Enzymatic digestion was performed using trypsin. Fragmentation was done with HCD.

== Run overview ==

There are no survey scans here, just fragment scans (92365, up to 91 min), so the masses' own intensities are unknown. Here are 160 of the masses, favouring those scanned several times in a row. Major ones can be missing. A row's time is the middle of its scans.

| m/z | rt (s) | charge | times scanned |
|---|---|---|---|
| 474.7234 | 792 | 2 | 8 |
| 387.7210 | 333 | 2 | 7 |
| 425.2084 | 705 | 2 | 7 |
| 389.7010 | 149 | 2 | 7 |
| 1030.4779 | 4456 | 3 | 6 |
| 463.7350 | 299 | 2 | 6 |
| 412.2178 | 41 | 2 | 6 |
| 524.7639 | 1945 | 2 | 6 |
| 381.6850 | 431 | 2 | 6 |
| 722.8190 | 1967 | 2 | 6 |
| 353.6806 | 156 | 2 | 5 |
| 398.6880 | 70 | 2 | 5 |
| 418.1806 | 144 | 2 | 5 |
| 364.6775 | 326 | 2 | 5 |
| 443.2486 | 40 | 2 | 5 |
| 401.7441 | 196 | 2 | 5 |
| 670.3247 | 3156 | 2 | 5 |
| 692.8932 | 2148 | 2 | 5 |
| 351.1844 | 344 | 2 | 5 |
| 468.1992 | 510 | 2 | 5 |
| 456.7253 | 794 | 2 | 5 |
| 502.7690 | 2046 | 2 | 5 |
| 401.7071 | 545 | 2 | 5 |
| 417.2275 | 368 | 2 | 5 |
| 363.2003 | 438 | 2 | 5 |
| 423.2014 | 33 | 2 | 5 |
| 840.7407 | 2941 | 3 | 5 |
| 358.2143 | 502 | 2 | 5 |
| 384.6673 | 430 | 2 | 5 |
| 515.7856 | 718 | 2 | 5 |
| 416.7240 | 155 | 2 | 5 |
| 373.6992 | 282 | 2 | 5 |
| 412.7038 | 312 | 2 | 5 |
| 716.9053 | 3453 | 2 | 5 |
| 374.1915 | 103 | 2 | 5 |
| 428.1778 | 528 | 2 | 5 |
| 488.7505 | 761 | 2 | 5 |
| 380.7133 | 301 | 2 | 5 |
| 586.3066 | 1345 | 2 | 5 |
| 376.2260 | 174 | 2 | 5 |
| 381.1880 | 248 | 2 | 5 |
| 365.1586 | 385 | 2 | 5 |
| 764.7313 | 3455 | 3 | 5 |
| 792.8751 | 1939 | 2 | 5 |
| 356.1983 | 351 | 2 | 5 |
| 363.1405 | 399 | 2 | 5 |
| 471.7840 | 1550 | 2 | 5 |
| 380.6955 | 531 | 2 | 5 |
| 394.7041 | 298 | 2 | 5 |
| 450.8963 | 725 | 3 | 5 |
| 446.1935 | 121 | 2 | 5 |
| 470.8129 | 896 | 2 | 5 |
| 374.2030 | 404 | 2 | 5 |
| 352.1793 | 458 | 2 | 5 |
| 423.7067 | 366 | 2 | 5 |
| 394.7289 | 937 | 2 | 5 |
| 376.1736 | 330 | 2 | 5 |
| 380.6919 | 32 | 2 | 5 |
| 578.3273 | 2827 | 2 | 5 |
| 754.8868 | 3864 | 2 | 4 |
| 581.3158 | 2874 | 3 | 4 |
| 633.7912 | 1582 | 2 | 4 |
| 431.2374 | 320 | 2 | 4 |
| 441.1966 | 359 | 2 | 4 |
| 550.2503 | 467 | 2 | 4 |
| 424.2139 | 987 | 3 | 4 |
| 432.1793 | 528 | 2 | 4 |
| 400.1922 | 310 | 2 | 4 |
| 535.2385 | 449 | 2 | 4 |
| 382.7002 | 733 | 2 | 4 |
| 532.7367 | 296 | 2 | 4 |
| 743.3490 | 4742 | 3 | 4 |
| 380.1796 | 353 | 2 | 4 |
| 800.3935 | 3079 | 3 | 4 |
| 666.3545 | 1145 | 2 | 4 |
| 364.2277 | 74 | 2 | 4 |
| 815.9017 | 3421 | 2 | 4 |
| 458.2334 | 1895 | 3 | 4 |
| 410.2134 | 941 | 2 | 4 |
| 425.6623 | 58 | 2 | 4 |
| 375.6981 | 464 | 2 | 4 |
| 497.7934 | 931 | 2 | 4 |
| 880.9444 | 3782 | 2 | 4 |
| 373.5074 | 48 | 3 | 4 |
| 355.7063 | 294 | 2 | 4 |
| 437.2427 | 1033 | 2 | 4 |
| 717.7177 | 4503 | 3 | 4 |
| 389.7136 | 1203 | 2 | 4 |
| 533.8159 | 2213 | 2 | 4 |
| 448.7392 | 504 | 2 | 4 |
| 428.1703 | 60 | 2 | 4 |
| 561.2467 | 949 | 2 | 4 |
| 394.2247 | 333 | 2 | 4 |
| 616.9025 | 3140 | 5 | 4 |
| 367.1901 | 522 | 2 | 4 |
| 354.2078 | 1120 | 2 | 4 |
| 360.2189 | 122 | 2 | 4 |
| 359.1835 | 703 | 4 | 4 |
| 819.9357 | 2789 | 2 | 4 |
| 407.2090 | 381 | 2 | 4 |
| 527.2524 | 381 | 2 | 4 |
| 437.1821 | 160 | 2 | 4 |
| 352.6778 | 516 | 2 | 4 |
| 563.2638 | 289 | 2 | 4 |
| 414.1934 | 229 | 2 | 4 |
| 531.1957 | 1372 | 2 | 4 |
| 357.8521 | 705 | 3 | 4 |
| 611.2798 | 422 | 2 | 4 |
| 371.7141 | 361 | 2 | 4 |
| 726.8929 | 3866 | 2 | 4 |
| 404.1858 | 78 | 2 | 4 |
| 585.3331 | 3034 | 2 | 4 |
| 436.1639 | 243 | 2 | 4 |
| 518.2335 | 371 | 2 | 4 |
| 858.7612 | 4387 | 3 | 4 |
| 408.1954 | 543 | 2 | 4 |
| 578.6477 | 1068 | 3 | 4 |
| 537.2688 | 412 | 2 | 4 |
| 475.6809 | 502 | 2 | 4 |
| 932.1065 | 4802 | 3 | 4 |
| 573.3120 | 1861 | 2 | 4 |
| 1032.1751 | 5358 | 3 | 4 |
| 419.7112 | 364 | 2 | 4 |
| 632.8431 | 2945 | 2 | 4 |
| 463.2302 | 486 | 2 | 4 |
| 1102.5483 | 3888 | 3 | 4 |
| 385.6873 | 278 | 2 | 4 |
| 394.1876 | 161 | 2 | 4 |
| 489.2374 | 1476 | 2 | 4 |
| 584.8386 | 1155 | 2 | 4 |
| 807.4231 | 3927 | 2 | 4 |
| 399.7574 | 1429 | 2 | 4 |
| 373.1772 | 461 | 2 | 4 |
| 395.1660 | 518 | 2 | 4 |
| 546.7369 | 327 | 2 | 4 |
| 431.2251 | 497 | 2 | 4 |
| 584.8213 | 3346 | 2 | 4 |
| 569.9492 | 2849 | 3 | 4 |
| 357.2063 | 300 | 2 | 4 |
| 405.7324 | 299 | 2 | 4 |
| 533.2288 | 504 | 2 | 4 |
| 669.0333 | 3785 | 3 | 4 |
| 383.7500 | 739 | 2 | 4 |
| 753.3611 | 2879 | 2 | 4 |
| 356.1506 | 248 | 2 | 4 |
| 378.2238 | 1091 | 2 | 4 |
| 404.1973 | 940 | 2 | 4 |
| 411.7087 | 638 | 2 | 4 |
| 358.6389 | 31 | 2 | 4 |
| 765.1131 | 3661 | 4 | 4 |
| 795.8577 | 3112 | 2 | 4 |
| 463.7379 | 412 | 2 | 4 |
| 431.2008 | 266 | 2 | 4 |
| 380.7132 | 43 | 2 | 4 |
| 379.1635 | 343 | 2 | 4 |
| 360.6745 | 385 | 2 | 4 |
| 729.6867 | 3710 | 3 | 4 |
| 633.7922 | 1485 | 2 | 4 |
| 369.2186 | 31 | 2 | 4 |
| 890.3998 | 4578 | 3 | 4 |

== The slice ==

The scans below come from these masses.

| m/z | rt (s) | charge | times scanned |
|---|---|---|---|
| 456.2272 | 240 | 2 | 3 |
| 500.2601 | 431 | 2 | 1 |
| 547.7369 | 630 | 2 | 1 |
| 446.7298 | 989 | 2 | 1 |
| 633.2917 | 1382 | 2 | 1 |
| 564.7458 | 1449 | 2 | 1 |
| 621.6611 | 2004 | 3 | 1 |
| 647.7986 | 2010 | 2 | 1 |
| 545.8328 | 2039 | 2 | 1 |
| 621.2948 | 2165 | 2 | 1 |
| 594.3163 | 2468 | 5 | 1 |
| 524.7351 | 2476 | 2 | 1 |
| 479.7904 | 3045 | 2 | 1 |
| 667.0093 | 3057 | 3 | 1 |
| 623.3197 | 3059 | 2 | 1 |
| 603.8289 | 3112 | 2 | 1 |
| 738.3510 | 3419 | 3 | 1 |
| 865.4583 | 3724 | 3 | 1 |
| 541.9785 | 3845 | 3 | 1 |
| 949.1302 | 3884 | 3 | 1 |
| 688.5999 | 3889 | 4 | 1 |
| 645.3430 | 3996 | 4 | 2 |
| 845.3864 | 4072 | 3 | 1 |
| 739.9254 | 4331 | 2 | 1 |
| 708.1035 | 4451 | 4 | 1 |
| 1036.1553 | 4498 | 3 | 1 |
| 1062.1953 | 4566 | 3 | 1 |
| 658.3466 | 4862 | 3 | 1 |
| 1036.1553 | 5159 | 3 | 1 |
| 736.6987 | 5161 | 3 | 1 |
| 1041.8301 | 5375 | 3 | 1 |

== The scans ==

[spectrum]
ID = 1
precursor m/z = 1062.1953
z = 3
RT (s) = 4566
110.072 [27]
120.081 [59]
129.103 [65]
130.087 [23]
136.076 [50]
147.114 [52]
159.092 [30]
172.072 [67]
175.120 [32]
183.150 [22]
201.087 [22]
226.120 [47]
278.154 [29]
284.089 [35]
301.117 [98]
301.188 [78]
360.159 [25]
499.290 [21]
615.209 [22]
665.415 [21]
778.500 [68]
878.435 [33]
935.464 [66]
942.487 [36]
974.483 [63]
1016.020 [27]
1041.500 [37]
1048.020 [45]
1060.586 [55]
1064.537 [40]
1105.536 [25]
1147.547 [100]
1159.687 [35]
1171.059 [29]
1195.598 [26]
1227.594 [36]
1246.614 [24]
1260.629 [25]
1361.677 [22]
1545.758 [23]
Matches:
1) LAGRPAVLPSNNLSYSENFLYMLDSLGDK: 90%
Labelled peaks: {"120.08": "immonium F", "129.10": "y1-H2O", "130.09": "y1-NH3", "136.08": "immonium Y", "147.11": "y1", "360.16": "MLD internal", "665.42": "b7", "778.50": "b8", "878.44": "y8", "942.49": "b18(2+)", "1016.02": "b19(2+)", "1041.50": "y9"}

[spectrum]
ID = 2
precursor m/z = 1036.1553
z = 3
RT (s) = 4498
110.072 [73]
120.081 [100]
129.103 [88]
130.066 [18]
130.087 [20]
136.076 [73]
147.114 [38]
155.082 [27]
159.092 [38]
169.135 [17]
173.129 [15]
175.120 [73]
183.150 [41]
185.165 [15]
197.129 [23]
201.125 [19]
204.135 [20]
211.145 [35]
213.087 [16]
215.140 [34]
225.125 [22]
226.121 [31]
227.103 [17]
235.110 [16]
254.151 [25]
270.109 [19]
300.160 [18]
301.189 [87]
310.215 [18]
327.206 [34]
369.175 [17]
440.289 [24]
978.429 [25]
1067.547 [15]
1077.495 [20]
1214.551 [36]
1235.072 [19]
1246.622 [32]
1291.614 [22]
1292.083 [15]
Matches:
1) VGPDGVLSIESSSSFETTVHVEEGMEIDR: 90%
Labelled peaks: {"110.07": "immonium H", "120.08": "immonium F", "129.10": "a2", "175.12": "y1", "254.15": "b3", "270.11": "GPD internal", "369.18": "b4", "978.43": "y8", "1077.50": "y9", "1214.55": "y10", "1235.07": "y22(2+)", "1291.61": "y23(2+)"}

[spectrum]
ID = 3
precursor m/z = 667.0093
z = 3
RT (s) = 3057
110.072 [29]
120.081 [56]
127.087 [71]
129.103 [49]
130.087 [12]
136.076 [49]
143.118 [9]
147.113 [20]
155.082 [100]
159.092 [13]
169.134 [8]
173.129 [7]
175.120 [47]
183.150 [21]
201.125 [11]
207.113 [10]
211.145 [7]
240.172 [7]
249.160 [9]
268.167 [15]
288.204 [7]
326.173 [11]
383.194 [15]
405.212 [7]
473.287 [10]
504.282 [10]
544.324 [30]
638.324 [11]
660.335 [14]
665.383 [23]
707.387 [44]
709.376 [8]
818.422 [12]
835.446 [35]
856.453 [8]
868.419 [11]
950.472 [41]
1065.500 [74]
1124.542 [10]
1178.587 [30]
Matches:
1) KIETVLGGFDASNYVTER: 60%
Labelled peaks: {"120.08": "immonium F", "136.08": "immonium Y", "175.12": "y1", "405.21": "y3", "504.28": "y4", "868.42": "y7"}

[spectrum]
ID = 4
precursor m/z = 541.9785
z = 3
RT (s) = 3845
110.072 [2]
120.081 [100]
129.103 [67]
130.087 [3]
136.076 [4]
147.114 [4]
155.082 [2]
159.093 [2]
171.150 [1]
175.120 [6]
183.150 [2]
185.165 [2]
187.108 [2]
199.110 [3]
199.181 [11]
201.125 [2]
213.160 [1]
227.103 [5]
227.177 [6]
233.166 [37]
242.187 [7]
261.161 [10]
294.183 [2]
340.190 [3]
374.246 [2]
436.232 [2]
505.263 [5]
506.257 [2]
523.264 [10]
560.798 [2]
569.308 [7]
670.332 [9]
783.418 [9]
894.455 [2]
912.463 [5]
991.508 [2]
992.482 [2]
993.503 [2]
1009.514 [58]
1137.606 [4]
Matches:
1) FLLLKPELFSNFR: 99%
Labelled peaks: {"120.08": "immonium F", "175.12": "y1", "199.11": "PE-CO internal", "199.18": "LL-CO internal", "227.10": "PE internal", "227.18": "LL internal", "233.17": "a2", "242.19": "LK internal", "261.16": "b2", "340.19": "PEL internal", "374.25": "b3", "436.23": "y3", "505.26": "y8(2+)", "523.26": "y4", "560.80": "y9-NH3(2+)", "569.31": "y9(2+)", "670.33": "y5", "783.42": "y6", "894.46": "y7-H2O", "912.46": "y7", "991.51": "y8-H2O", "992.48": "y8-NH3", "1009.51": "y8", "1137.61": "y9"}

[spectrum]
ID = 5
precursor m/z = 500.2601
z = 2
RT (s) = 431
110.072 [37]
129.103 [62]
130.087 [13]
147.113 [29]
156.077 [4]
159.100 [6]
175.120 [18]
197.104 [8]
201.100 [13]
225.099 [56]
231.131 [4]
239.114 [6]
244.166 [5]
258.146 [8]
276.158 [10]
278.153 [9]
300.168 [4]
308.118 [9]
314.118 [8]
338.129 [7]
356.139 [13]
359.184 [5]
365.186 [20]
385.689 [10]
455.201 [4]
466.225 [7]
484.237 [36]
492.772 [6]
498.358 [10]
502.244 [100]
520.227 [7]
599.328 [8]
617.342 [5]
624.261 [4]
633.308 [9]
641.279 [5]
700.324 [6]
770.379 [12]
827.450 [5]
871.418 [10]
Matches: no reliable match

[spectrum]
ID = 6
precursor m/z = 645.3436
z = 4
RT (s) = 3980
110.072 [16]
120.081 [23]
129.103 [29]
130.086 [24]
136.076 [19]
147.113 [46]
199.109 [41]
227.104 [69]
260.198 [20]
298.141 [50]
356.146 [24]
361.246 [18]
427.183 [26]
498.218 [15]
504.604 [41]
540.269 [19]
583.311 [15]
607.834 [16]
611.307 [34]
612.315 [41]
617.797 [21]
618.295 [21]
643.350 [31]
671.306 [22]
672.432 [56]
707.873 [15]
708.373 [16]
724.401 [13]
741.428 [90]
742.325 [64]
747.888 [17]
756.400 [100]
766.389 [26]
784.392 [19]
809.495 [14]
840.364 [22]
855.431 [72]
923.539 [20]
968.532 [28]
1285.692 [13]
Matches:
1) APEEALMILVPEAYQNHPTLTIK: 99%
Labelled peaks: {"110.07": "immonium H", "129.10": "y1-H2O", "130.09": "y1-NH3", "136.08": "immonium Y", "147.11": "y1", "199.11": "PT internal", "227.10": "PE internal", "260.20": "y2", "298.14": "b3", "356.15": "PEE internal", "361.25": "y3", "427.18": "b4", "498.22": "b5", "504.60": "y13(3+)", "540.27": "PEEAL internal", "583.31": "a6", "607.83": "y10(2+)", "611.31": "b6", "643.35": "y11(2+)", "671.31": "PEEALM internal", "672.43": "y6", "707.87": "y12(2+)", "708.37": "y12(2+) M+1", "747.89": "y13-NH3(2+)", "756.40": "y13(2+)", "809.50": "y7", "855.43": "b8", "923.54": "y8", "1285.69": "y11"}

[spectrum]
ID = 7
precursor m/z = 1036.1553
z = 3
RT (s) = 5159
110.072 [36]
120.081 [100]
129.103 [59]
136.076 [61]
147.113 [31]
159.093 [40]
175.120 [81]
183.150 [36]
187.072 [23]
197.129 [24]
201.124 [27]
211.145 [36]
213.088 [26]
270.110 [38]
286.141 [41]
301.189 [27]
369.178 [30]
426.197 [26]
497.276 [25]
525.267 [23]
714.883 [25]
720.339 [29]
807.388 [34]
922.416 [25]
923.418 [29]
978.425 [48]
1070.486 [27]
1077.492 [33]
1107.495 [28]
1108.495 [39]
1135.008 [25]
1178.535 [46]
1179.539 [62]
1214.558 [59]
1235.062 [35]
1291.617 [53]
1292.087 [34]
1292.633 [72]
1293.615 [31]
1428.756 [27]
Same precursor as scan 2, but 11 min later. Recurring here: that scan's b4, y1, y8, y9, y10, y22(2+) and y23(2+).
Matches:
1) VGPDGVLSIESSSSFETTVHVEEGMEIDR: 90%
Labelled peaks: {"110.07": "immonium H", "120.08": "immonium F", "129.10": "a2", "175.12": "y1", "187.07": "EG internal", "201.12": "LS internal", "213.09": "PD internal", "270.11": "GPD internal", "369.18": "b4", "426.20": "b5", "497.28": "a6", "525.27": "b6", "720.34": "y6", "978.43": "y8", "1070.49": "y19(2+)", "1077.49": "y9", "1135.01": "y20(2+)", "1214.56": "y10", "1235.06": "y22(2+)", "1291.62": "y23(2+)"}

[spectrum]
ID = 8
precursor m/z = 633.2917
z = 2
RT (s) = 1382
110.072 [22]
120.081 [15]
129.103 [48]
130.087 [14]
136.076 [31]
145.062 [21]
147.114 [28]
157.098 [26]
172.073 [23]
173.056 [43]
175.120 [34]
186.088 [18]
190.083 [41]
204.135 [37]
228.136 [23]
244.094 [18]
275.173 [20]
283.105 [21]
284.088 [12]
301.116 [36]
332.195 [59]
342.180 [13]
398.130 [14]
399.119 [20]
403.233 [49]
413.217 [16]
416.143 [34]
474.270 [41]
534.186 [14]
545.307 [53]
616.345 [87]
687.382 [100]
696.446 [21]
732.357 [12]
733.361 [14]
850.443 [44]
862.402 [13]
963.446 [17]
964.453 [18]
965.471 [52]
Matches:
1) DGQDYAAAAAGAGK: 99%
Labelled peaks: {"129.10": "y1-H2O", "130.09": "y1-NH3", "136.08": "immonium Y", "145.06": "a2", "147.11": "y1", "173.06": "b2", "186.09": "GQ internal", "204.14": "y2", "244.09": "QD internal", "275.17": "y3", "283.11": "b3-H2O", "284.09": "b3-NH3", "301.12": "b3", "332.20": "y4", "398.13": "b4-H2O", "399.12": "b4-NH3", "403.23": "y5", "416.14": "b4", "474.27": "y6", "545.31": "y7", "616.35": "y8", "687.38": "y9", "850.44": "y10", "965.47": "y11"}

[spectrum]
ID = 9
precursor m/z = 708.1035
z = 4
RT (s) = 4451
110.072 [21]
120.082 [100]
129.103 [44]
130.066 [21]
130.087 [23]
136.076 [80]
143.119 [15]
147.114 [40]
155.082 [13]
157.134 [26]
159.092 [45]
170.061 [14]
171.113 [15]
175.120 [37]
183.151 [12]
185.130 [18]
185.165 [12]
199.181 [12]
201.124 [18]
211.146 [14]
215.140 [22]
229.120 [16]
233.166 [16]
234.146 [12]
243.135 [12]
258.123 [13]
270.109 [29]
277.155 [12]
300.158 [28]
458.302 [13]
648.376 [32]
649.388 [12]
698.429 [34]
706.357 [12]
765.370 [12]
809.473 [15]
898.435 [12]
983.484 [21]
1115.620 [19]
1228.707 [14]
Matches:
1) FGIIGDLGQTYNSLSTLQHYMQSGAK: 60%
Labelled peaks: {"110.07": "immonium H", "120.08": "immonium F", "129.10": "y1-H2O", "130.09": "y1-NH3", "136.08": "immonium Y", "147.11": "y1", "201.12": "y2-NH3"}

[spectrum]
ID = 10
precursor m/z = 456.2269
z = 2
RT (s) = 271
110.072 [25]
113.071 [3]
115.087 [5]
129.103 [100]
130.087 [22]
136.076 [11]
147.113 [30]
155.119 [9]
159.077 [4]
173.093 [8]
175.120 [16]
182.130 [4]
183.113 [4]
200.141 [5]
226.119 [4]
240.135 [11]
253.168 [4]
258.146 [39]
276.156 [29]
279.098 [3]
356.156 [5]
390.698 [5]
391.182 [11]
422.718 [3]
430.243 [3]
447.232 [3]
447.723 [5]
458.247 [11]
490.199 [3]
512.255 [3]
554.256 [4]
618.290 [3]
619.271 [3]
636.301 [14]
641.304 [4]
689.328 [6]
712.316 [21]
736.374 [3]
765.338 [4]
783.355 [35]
Matches:
1) KAGTYDEK: 99%
Labelled peaks: {"129.10": "y1-H2O", "130.09": "y1-NH3", "136.08": "immonium Y", "147.11": "y1", "159.08": "GT internal", "182.13": "b2-H2O", "183.11": "b2-NH3", "200.14": "b2", "240.14": "b3-NH3", "258.15": "y2-H2O", "276.16": "y2", "279.10": "YD internal", "391.18": "y3", "618.29": "b6-H2O", "619.27": "b6-NH3", "636.30": "b6", "712.32": "y6", "765.34": "b7", "783.36": "y7"}

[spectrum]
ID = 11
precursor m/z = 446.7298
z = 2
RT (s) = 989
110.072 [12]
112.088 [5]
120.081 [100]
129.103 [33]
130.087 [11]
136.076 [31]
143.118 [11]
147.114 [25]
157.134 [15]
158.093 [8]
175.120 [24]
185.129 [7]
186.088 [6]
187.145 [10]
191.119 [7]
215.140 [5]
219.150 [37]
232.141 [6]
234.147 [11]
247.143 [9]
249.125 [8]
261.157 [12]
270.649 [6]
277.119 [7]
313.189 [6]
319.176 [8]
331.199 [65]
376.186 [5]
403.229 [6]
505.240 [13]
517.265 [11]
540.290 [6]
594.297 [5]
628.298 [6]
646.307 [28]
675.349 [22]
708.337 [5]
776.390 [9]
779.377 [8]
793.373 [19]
Matches:
1) IANAFDNK: 99%
Labelled peaks: {"120.08": "immonium F", "129.10": "y1-H2O", "130.09": "y1-NH3", "147.11": "y1", "157.13": "a2", "185.13": "b2", "261.16": "y2", "376.19": "y3", "505.24": "y4-H2O", "594.30": "y5", "708.34": "y6", "779.38": "y7"}

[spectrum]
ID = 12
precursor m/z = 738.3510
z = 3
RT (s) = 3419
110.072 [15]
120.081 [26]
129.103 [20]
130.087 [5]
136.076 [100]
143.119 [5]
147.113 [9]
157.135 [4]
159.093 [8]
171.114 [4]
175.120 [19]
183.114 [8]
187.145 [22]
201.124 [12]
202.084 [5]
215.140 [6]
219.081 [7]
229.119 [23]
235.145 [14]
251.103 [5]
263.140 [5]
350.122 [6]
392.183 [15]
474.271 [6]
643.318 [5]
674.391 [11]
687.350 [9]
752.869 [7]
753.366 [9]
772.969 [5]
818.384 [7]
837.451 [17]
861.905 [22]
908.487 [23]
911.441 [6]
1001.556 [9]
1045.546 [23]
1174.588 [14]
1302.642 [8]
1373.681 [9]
Matches:
1) LDYVSMMAQEHAYSLAVER: 99%
Labelled peaks: {"110.07": "immonium H", "136.08": "immonium Y", "143.12": "AV-CO internal", "171.11": "AV internal", "175.12": "y1", "201.12": "a2", "219.08": "SM internal", "229.12": "b2", "235.15": "YV-CO internal", "251.10": "YS internal", "263.14": "YV internal", "350.12": "SMM internal", "392.18": "b3", "474.27": "y4", "643.32": "y11-NH3(2+)", "674.39": "y6", "687.35": "y12(2+)", "752.87": "y13(2+)", "753.37": "y13(2+) M+1", "818.38": "y14(2+)", "837.45": "y7", "861.91": "y15(2+)", "908.49": "y8", "911.44": "y16(2+)", "1045.55": "y9", "1174.59": "y10", "1302.64": "y11", "1373.68": "y12"}

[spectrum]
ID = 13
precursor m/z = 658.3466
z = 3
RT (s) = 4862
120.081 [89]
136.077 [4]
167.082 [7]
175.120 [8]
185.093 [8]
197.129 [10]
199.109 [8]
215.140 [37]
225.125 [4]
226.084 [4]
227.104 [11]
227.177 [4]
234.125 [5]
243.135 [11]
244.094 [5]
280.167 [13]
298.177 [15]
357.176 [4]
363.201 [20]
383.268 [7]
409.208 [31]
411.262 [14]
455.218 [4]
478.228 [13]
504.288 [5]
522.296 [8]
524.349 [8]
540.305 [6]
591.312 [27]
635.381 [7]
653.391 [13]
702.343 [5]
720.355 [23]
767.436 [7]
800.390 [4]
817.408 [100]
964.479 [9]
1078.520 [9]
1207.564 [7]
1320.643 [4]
Matches:
1) ELP(ox)ALLLENFPELDTSR: 70%
Labelled peaks: {"120.08": "immonium F", "175.12": "y1", "185.09": "P(ox)A internal", "199.11": "PE-CO internal", "215.14": "a2", "225.13": "b2-H2O", "226.08": "EN-H2O internal", "227.10": "PE internal", "227.18": "LL internal", "243.14": "b2", "244.09": "EN internal", "298.18": "LP(ox)A internal", "357.18": "LEN internal", "363.20": "y3", "409.21": "y7(2+)", "411.26": "LP(ox)AL internal", "455.22": "PELD internal", "478.23": "y4", "522.30": "b5-H2O", "524.35": "P(ox)ALLL internal", "540.31": "b5", "591.31": "y5", "635.38": "b6-H2O", "653.39": "b6", "702.34": "y6-H2O", "720.36": "y6", "817.41": "y7", "964.48": "y8", "1078.52": "y9", "1207.56": "y10", "1320.64": "y11"}

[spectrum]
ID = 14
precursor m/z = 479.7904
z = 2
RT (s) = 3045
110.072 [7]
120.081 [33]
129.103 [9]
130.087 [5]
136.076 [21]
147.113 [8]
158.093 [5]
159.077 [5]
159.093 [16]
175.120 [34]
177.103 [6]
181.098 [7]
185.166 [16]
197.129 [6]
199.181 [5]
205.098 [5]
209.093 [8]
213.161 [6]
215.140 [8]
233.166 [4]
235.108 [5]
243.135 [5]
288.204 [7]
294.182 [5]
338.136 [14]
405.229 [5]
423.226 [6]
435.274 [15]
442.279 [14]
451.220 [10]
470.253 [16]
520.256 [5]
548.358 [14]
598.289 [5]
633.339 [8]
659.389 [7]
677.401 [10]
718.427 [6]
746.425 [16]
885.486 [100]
Matches:
1) VIIIDMVR: 95%
Labelled peaks: {"158.09": "y1-NH3", "175.12": "y1", "185.17": "a2", "213.16": "b2", "405.23": "y3", "520.26": "y4", "633.34": "y5", "746.43": "y6"}

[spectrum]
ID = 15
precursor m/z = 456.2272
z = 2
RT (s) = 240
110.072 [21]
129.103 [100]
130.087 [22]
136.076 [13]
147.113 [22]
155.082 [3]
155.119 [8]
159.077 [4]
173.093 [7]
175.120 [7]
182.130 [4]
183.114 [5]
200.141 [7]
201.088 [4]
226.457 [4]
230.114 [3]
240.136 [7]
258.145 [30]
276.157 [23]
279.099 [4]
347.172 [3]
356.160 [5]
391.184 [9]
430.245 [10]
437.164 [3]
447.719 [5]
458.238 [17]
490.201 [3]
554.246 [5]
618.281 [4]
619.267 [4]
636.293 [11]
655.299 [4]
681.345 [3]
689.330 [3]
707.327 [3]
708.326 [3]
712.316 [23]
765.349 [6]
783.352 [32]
Same precursor as scan 10. The peaks in common include that scan's b2, b6, b7, y1, y2, y3, y6 and y7.
Matches:
1) KAGTYDEK: 99%
Labelled peaks: {"129.10": "y1-H2O", "130.09": "y1-NH3", "136.08": "immonium Y", "147.11": "y1", "159.08": "GT internal", "182.13": "b2-H2O", "183.11": "b2-NH3", "200.14": "b2", "230.11": "AGT internal", "240.14": "b3-NH3", "258.15": "y2-H2O", "276.16": "y2", "279.10": "YD internal", "391.18": "y3", "447.72": "prec-NH3(2+)", "554.25": "y4", "618.28": "b6-H2O", "619.27": "b6-NH3", "636.29": "b6", "655.30": "y5", "712.32": "y6", "765.35": "b7", "783.35": "y7"}

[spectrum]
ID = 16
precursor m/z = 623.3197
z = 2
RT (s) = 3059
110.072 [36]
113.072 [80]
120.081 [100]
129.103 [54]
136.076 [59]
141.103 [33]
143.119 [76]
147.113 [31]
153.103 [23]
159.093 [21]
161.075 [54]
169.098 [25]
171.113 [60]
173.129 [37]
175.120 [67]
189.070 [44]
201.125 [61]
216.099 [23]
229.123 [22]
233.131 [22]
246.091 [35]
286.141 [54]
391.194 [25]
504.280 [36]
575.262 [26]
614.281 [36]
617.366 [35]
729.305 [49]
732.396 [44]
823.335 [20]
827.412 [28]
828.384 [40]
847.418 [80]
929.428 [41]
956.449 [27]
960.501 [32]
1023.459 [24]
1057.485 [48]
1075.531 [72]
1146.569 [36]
Matches:
1) VADLDDIISER: 50%
2) VADLDDILSER: 50%
The I/L forms fit the peaks equally well.
Labelled peaks (top candidate): {"143.12": "a2", "153.10": "b2-H2O", "171.11": "b2", "175.12": "y1", "286.14": "b3", "391.19": "y3", "504.28": "y4", "617.37": "y5", "732.40": "y6", "847.42": "y7", "960.50": "y8", "1075.53": "y9", "1146.57": "y10"}

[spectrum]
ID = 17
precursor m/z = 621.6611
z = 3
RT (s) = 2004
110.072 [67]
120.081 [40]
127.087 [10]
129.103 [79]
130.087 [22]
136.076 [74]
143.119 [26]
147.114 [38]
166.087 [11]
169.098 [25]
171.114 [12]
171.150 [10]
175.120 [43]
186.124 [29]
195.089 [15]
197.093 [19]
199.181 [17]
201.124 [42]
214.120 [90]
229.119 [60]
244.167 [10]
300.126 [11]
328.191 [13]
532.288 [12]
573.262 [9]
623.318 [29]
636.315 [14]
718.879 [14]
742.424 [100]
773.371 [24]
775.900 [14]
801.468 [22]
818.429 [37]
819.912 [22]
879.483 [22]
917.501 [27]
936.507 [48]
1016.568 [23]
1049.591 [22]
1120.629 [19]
Matches:
1) VNVNGGAMALGHPLGATGAR: 99%
Labelled peaks: {"110.07": "immonium H", "143.12": "LG-CO internal", "171.11": "LG internal", "175.12": "y1", "186.12": "a2", "195.09": "GH internal", "197.09": "b2-NH3", "214.12": "b2", "532.29": "y6", "718.88": "y16(2+)", "742.42": "y8", "775.90": "y17(2+)", "879.48": "y9", "936.51": "y10", "1049.59": "y11", "1120.63": "y12"}

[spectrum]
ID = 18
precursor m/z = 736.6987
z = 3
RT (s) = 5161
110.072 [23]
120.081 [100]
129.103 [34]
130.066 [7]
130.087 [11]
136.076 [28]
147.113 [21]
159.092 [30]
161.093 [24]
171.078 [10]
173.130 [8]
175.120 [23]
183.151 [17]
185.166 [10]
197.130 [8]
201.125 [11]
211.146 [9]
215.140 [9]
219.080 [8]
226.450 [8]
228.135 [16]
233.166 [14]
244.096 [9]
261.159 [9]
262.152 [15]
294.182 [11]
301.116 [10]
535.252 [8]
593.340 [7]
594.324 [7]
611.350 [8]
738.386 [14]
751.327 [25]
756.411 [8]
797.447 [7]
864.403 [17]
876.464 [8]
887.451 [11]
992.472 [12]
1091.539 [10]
Matches:
1) QGALIAMAMVMVQISEASDSR: 90%
Labelled peaks: {"175.12": "y1", "262.15": "y2", "535.25": "y5", "751.33": "y7", "756.41": "b8", "864.40": "y8", "887.45": "b9", "992.47": "y9", "1091.54": "y10"}

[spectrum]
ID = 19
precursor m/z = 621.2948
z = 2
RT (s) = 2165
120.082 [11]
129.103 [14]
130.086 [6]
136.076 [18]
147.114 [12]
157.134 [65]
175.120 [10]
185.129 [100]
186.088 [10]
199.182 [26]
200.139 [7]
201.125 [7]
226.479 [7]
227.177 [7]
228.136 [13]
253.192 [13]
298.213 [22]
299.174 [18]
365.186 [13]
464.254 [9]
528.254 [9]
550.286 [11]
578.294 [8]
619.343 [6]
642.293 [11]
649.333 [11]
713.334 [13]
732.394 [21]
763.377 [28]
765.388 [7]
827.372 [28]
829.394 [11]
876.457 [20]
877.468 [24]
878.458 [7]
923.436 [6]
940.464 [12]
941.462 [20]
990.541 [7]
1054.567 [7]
Matches: none found

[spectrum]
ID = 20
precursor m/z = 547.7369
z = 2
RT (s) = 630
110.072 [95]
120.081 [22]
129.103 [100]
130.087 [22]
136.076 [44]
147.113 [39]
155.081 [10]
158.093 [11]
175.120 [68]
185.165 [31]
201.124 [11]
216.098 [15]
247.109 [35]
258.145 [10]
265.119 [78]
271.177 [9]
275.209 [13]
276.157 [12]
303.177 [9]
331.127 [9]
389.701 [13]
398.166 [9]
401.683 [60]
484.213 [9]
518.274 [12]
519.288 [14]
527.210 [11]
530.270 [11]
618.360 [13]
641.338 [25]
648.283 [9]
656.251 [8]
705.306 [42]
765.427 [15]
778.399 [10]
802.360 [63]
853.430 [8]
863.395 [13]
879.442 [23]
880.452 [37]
Matches:
1) EYPGNEEEK: 99%
Labelled peaks: {"129.10": "y1-H2O", "130.09": "y1-NH3", "136.08": "immonium Y", "147.11": "y1", "258.15": "y2-H2O", "265.12": "a2", "276.16": "y2", "398.17": "PGNE internal", "401.68": "y7(2+)", "527.21": "PGNEE internal", "648.28": "y5", "656.25": "PGNEEE internal", "705.31": "y6", "802.36": "y7"}

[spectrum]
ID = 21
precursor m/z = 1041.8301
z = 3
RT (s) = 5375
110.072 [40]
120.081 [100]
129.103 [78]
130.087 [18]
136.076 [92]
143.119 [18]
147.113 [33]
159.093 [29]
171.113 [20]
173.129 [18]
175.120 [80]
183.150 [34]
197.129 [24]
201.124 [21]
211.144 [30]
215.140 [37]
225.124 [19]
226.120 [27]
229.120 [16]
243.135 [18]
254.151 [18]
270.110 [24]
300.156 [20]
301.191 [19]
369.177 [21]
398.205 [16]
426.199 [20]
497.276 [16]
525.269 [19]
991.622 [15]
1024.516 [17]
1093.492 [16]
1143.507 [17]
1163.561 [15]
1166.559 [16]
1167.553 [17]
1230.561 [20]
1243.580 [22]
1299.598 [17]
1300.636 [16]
Matches:
1) VGPDGVLSIESSSSFETTVHVEEGM(ox)EIDR at M+1: 80%
Labelled peaks: {"110.07": "immonium H", "120.08": "immonium F", "129.10": "a2", "175.12": "y1", "254.15": "b3", "270.11": "GPD internal", "369.18": "b4", "398.21": "a5", "426.20": "b5", "497.28": "a6", "525.27": "b6", "1093.49": "y9", "1230.56": "y10", "1299.60": "y23(2+)"}

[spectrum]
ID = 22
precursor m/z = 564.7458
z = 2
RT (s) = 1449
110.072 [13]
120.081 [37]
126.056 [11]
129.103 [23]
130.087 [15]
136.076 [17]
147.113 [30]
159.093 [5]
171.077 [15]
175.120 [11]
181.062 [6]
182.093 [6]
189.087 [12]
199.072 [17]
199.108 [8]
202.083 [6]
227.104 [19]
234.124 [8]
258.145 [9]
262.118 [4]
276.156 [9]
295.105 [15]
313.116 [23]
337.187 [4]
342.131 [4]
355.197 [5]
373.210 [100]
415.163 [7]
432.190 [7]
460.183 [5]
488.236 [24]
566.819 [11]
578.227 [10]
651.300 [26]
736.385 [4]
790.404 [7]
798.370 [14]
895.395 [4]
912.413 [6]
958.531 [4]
Matches:
1) ESNFYDPEK: 99%
Labelled peaks: {"120.08": "immonium F", "129.10": "y1-H2O", "130.09": "y1-NH3", "136.08": "immonium Y", "147.11": "y1", "189.09": "a2", "199.07": "b2-H2O", "199.11": "PE-CO internal", "202.08": "SN internal", "227.10": "PE internal", "234.12": "NF-CO internal", "258.15": "y2-H2O", "262.12": "NF internal", "276.16": "y2", "313.12": "b3-H2O", "342.13": "DPE internal", "355.20": "y3-H2O", "373.21": "y3", "460.18": "b4-H2O", "488.24": "y4", "651.30": "y5", "798.37": "y6", "912.41": "y7"}

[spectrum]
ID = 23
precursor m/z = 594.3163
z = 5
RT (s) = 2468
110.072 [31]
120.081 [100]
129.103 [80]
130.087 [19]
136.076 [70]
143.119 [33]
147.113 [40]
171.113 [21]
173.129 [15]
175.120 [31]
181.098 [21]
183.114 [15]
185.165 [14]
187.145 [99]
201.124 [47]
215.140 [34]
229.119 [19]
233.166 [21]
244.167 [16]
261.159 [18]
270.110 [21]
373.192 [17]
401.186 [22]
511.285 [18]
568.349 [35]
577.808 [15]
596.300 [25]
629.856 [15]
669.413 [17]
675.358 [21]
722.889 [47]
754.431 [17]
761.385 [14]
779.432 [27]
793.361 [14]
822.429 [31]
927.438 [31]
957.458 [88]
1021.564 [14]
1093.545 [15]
Matches:
1) HM(ox)SLLLRRPPGREAFPGDVFYLHSR: 50%
2) SIQDMHTIFM(ox)SIINELHSLREVIPK: 5%
More than one peptide fits the precursor and some of the fragments.
Labelled peaks (top candidate): {"110.07": "immonium H", "120.08": "immonium F", "136.08": "immonium Y", "175.12": "y1", "270.11": "PGD internal", "675.36": "y5", "822.43": "y6", "1093.55": "y9"}

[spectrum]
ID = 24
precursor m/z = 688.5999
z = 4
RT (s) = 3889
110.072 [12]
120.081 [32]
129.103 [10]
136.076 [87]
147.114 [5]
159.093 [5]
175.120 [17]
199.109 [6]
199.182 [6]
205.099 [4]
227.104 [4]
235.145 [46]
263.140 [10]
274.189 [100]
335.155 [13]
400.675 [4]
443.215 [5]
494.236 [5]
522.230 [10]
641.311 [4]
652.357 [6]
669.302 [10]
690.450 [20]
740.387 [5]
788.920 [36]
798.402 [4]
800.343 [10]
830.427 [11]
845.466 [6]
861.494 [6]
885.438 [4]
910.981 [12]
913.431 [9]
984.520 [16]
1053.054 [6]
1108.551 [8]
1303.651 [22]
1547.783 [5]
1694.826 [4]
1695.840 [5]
Matches:
1) VYPEGTHFMIPWFERPVIYDVR: 90%
Labelled peaks: {"110.07": "immonium H", "120.08": "immonium F", "136.08": "immonium Y", "159.09": "immonium W", "175.12": "y1", "199.11": "PE-CO internal", "227.10": "PE internal", "235.15": "a2", "263.14": "b2", "274.19": "y2", "522.23": "PEGTH internal", "669.30": "PEGTHF internal", "740.39": "y11(2+)", "788.92": "y12(2+)", "830.43": "y20(3+)", "845.47": "y13(2+)", "861.49": "y7", "910.98": "y14(2+)", "913.43": "b8-H2O", "984.52": "y15(2+)", "1053.05": "y16(2+)"}

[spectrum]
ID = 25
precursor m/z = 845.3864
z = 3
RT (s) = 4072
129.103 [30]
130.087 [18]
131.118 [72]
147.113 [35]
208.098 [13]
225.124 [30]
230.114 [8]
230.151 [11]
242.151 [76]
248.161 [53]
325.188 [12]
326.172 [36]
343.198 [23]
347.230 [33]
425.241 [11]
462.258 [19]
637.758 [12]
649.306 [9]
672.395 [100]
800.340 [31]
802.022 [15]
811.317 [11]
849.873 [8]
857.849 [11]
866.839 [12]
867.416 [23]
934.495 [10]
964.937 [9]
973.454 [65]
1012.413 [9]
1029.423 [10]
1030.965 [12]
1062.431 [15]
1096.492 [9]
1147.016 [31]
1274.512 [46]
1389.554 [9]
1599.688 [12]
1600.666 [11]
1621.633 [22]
Matches:
1) IQTMDPDHEDRFDFDPLDVTK: 99%
Labelled peaks: {"129.10": "y1-H2O", "130.09": "y1-NH3", "147.11": "y1", "225.12": "b2-NH3", "230.11": "QT internal", "230.15": "y2-H2O", "242.15": "b2", "248.16": "y2", "325.19": "b3-H2O", "326.17": "b3-NH3", "343.20": "b3", "347.23": "y3", "425.24": "PLDV internal", "462.26": "y4", "672.40": "y6", "867.42": "y14(2+)", "934.50": "y8", "964.94": "y16-NH3(2+)", "973.45": "y16(2+)", "1030.97": "y17(2+)", "1096.49": "y18(2+)", "1147.02": "y19(2+)", "1600.67": "b13"}

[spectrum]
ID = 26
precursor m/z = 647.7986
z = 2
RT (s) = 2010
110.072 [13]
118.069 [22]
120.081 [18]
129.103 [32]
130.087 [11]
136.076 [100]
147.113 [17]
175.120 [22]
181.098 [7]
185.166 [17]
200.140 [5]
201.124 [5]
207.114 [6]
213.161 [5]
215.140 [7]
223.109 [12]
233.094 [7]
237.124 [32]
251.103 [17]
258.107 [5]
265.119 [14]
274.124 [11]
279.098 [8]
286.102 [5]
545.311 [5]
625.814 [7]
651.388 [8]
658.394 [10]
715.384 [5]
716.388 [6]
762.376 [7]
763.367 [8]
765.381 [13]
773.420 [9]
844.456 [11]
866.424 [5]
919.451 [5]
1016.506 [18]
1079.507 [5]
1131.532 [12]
Matches:
1) YDGDADLQLER: 99%
Labelled peaks: {"136.08": "immonium Y", "175.12": "y1", "251.10": "a2", "279.10": "b2", "545.31": "y4", "658.39": "y5", "773.42": "y6", "844.46": "y7", "1016.51": "y9", "1131.53": "y10"}

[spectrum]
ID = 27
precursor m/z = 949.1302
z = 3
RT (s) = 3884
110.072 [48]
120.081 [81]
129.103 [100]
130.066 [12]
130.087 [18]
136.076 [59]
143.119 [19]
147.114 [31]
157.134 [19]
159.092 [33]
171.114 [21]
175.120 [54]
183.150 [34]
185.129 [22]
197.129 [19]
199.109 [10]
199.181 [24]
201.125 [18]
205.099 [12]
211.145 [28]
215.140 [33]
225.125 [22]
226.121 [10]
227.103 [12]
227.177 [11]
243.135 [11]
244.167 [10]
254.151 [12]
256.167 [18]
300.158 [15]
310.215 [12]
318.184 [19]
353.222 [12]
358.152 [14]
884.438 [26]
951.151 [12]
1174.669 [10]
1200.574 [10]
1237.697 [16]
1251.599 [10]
Matches:
1) FGIIGDLGQTYNSLSTLQHYM(ox)QSGAK: 60%
Labelled peaks: {"110.07": "immonium H", "120.08": "immonium F", "129.10": "y1-H2O", "130.09": "y1-NH3", "136.08": "immonium Y", "147.11": "y1", "201.13": "y2-NH3", "205.10": "b2", "318.18": "b3", "884.44": "b9-NH3"}

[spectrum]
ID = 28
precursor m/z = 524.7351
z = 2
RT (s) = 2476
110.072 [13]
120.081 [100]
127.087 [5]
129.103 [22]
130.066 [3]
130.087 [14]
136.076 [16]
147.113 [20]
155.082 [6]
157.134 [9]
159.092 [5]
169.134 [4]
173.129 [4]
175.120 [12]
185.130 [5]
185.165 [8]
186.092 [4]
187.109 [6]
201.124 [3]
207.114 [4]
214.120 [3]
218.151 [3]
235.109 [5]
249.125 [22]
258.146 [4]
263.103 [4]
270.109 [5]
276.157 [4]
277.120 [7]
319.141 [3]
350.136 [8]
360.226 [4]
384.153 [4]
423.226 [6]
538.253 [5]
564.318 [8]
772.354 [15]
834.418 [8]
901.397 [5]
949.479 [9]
Matches:
1) FESFDFEK: 99%
Labelled peaks: {"120.08": "immonium F", "129.10": "y1-H2O", "130.09": "y1-NH3", "147.11": "y1", "207.11": "SF-CO internal", "235.11": "SF internal", "249.13": "a2", "258.15": "y2-H2O", "263.10": "FD internal", "276.16": "y2", "277.12": "b2", "350.14": "SFD internal", "423.23": "y3", "538.25": "y4", "772.35": "y6", "901.40": "y7"}

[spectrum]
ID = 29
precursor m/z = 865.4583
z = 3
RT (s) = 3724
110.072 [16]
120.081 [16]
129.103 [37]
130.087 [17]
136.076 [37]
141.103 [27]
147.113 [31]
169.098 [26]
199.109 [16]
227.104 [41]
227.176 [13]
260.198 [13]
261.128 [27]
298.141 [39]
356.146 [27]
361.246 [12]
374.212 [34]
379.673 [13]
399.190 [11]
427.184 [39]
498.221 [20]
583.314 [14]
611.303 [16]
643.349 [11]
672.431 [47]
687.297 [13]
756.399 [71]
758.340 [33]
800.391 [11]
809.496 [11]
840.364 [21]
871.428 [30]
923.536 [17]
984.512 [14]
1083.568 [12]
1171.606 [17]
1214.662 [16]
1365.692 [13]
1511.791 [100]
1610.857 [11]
Compared with scan 6, this peptide measures about 16.01 Da heavier. Shared peaks include that scan's y1, y2, y3, y6, y7, y8, y11(2+) and y13(2+). Moved by the same mass: scan 6's b8 to 871.43.
Matches:
1) APEEALM(ox)ILVPEAYQNHPTLTIK: 98%
Labelled peaks: {"110.07": "immonium H", "129.10": "y1-H2O", "130.09": "y1-NH3", "136.08": "immonium Y", "141.10": "a2", "147.11": "y1", "169.10": "b2", "199.11": "PT internal", "227.10": "PE internal", "227.18": "IL internal", "260.20": "y2", "261.13": "LM(ox) internal", "298.14": "b3", "356.15": "PEE internal", "361.25": "y3", "374.21": "LM(ox)I internal", "399.19": "a4", "427.18": "b4", "498.22": "b5", "583.31": "a6", "611.30": "b6", "643.35": "y11(2+)", "672.43": "y6", "756.40": "y13(2+)", "758.34": "b7", "809.50": "y7", "871.43": "b8", "923.54": "y8", "984.51": "b9", "1214.66": "y10", "1511.79": "y13", "1610.86": "y14"}

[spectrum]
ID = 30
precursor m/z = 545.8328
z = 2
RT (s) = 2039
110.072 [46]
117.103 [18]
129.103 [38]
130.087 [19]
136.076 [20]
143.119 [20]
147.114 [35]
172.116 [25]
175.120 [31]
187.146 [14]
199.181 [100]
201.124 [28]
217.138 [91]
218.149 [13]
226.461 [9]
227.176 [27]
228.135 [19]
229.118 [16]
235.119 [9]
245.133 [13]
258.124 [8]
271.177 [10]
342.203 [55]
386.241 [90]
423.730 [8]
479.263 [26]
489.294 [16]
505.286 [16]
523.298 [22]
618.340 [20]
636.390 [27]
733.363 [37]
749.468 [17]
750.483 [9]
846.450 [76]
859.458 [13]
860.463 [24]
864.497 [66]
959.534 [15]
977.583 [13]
Matches:
1) LLDIIHPAAK: 99%
Labelled peaks: {"110.07": "immonium H", "129.10": "y1-H2O", "130.09": "y1-NH3", "147.11": "y1", "199.18": "a2", "201.12": "y2-NH3", "218.15": "y2", "227.18": "b2", "229.12": "LD internal", "235.12": "HP internal", "271.18": "y3-H2O", "342.20": "b3", "386.24": "y4", "479.26": "DIIH internal", "489.29": "y9(2+)", "523.30": "y5", "636.39": "y6", "749.47": "y7", "864.50": "y8", "977.58": "y9"}

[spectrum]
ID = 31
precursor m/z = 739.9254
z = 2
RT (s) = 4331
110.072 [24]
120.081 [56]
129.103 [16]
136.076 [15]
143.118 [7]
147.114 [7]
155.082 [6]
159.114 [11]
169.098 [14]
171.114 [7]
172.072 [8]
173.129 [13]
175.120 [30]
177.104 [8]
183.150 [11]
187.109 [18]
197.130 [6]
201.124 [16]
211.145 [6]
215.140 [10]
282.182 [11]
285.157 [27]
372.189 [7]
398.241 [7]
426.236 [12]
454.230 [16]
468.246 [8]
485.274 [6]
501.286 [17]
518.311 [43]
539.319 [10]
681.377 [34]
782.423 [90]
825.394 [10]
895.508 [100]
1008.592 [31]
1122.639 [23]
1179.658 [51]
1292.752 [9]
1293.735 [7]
Matches:
1) VSLGNLLTYPFVR: 99%
Labelled peaks: {"120.08": "immonium F", "136.08": "immonium Y", "143.12": "LG-CO internal", "159.11": "a2", "169.10": "b2-H2O", "171.11": "LG internal", "172.07": "GN internal", "173.13": "SL-CO internal", "175.12": "y1", "187.11": "b2", "197.13": "LT-H2O internal", "201.12": "SL internal", "215.14": "LT internal", "282.18": "b3-H2O", "285.16": "LGN internal", "372.19": "SLGN internal", "398.24": "LGNL internal", "454.23": "b5-NH3", "501.29": "y4-NH3", "518.31": "y4", "681.38": "y5", "782.42": "y6", "895.51": "y7", "1008.59": "y8", "1122.64": "y9", "1179.66": "y10", "1292.75": "y11"}

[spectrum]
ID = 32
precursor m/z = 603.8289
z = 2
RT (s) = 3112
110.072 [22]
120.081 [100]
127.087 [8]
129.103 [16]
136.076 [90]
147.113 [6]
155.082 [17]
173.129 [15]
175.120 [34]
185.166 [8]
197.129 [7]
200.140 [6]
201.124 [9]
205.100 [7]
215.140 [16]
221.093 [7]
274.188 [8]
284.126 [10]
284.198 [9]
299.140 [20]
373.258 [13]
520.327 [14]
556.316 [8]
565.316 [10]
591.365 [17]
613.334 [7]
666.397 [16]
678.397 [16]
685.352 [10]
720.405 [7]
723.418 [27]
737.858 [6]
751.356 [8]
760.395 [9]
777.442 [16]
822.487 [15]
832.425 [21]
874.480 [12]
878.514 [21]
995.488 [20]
Matches:
1) GYLLFGPPGTGK: 90%
Labelled peaks: {"120.08": "immonium F", "129.10": "y1-H2O", "136.08": "immonium Y", "147.11": "y1", "221.09": "b2", "556.32": "y6", "613.33": "y7", "760.40": "y8"}

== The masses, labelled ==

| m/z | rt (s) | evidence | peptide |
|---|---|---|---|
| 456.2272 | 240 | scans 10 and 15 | KAGTYDEK |
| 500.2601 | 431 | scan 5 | unknown |
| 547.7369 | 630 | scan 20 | EYPGNEEEK |
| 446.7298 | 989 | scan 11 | IANAFDNK |
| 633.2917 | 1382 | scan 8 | DGQDYAAAAAGAGK |
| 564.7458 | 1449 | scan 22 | ESNFYDPEK |
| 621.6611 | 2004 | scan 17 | VNVNGGAMALGHPLGATGAR |
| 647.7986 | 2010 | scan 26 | YDGDADLQLER |
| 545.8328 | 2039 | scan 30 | LLDIIHPAAK |
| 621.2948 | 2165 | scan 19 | unknown |
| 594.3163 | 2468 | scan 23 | HM(ox)SLLLRRPPGREAFPGDVFYLHSR (uncertain) |
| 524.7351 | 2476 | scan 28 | FESFDFEK |
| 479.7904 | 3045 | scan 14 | VIIIDMVR |
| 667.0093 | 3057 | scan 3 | KIETVLGGFDASNYVTER (uncertain) |
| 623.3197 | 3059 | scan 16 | VADLDDIISER (I or L uncertain) |
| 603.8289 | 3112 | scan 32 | GYLLFGPPGTGK |
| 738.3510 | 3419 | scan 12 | LDYVSMMAQEHAYSLAVER |
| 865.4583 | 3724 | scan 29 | APEEALM(ox)ILVPEAYQNHPTLTIK |
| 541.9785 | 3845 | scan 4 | FLLLKPELFSNFR |
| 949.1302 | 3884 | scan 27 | FGIIGDLGQTYNSLSTLQHYM(ox)QSGAK (uncertain) |
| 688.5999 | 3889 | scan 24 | VYPEGTHFMIPWFERPVIYDVR |
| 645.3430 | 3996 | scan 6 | APEEALMILVPEAYQNHPTLTIK |
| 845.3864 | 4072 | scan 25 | IQTMDPDHEDRFDFDPLDVTK |
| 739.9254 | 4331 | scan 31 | VSLGNLLTYPFVR |
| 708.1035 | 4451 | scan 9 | FGIIGDLGQTYNSLSTLQHYMQSGAK (uncertain) |
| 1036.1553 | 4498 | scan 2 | VGPDGVLSIESSSSFETTVHVEEGMEIDR |
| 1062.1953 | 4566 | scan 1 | LAGRPAVLPSNNLSYSENFLYMLDSLGDK |
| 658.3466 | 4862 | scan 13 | ELP(ox)ALLLENFPELDTSR (uncertain) |
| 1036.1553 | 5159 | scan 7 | VGPDGVLSIESSSSFETTVHVEEGMEIDR |
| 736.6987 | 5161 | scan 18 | QGALIAMAMVMVQISEASDSR |
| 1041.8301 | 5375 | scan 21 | VGPDGVLSIESSSSFETTVHVEEGM(ox)EIDR at M+1 (uncertain) |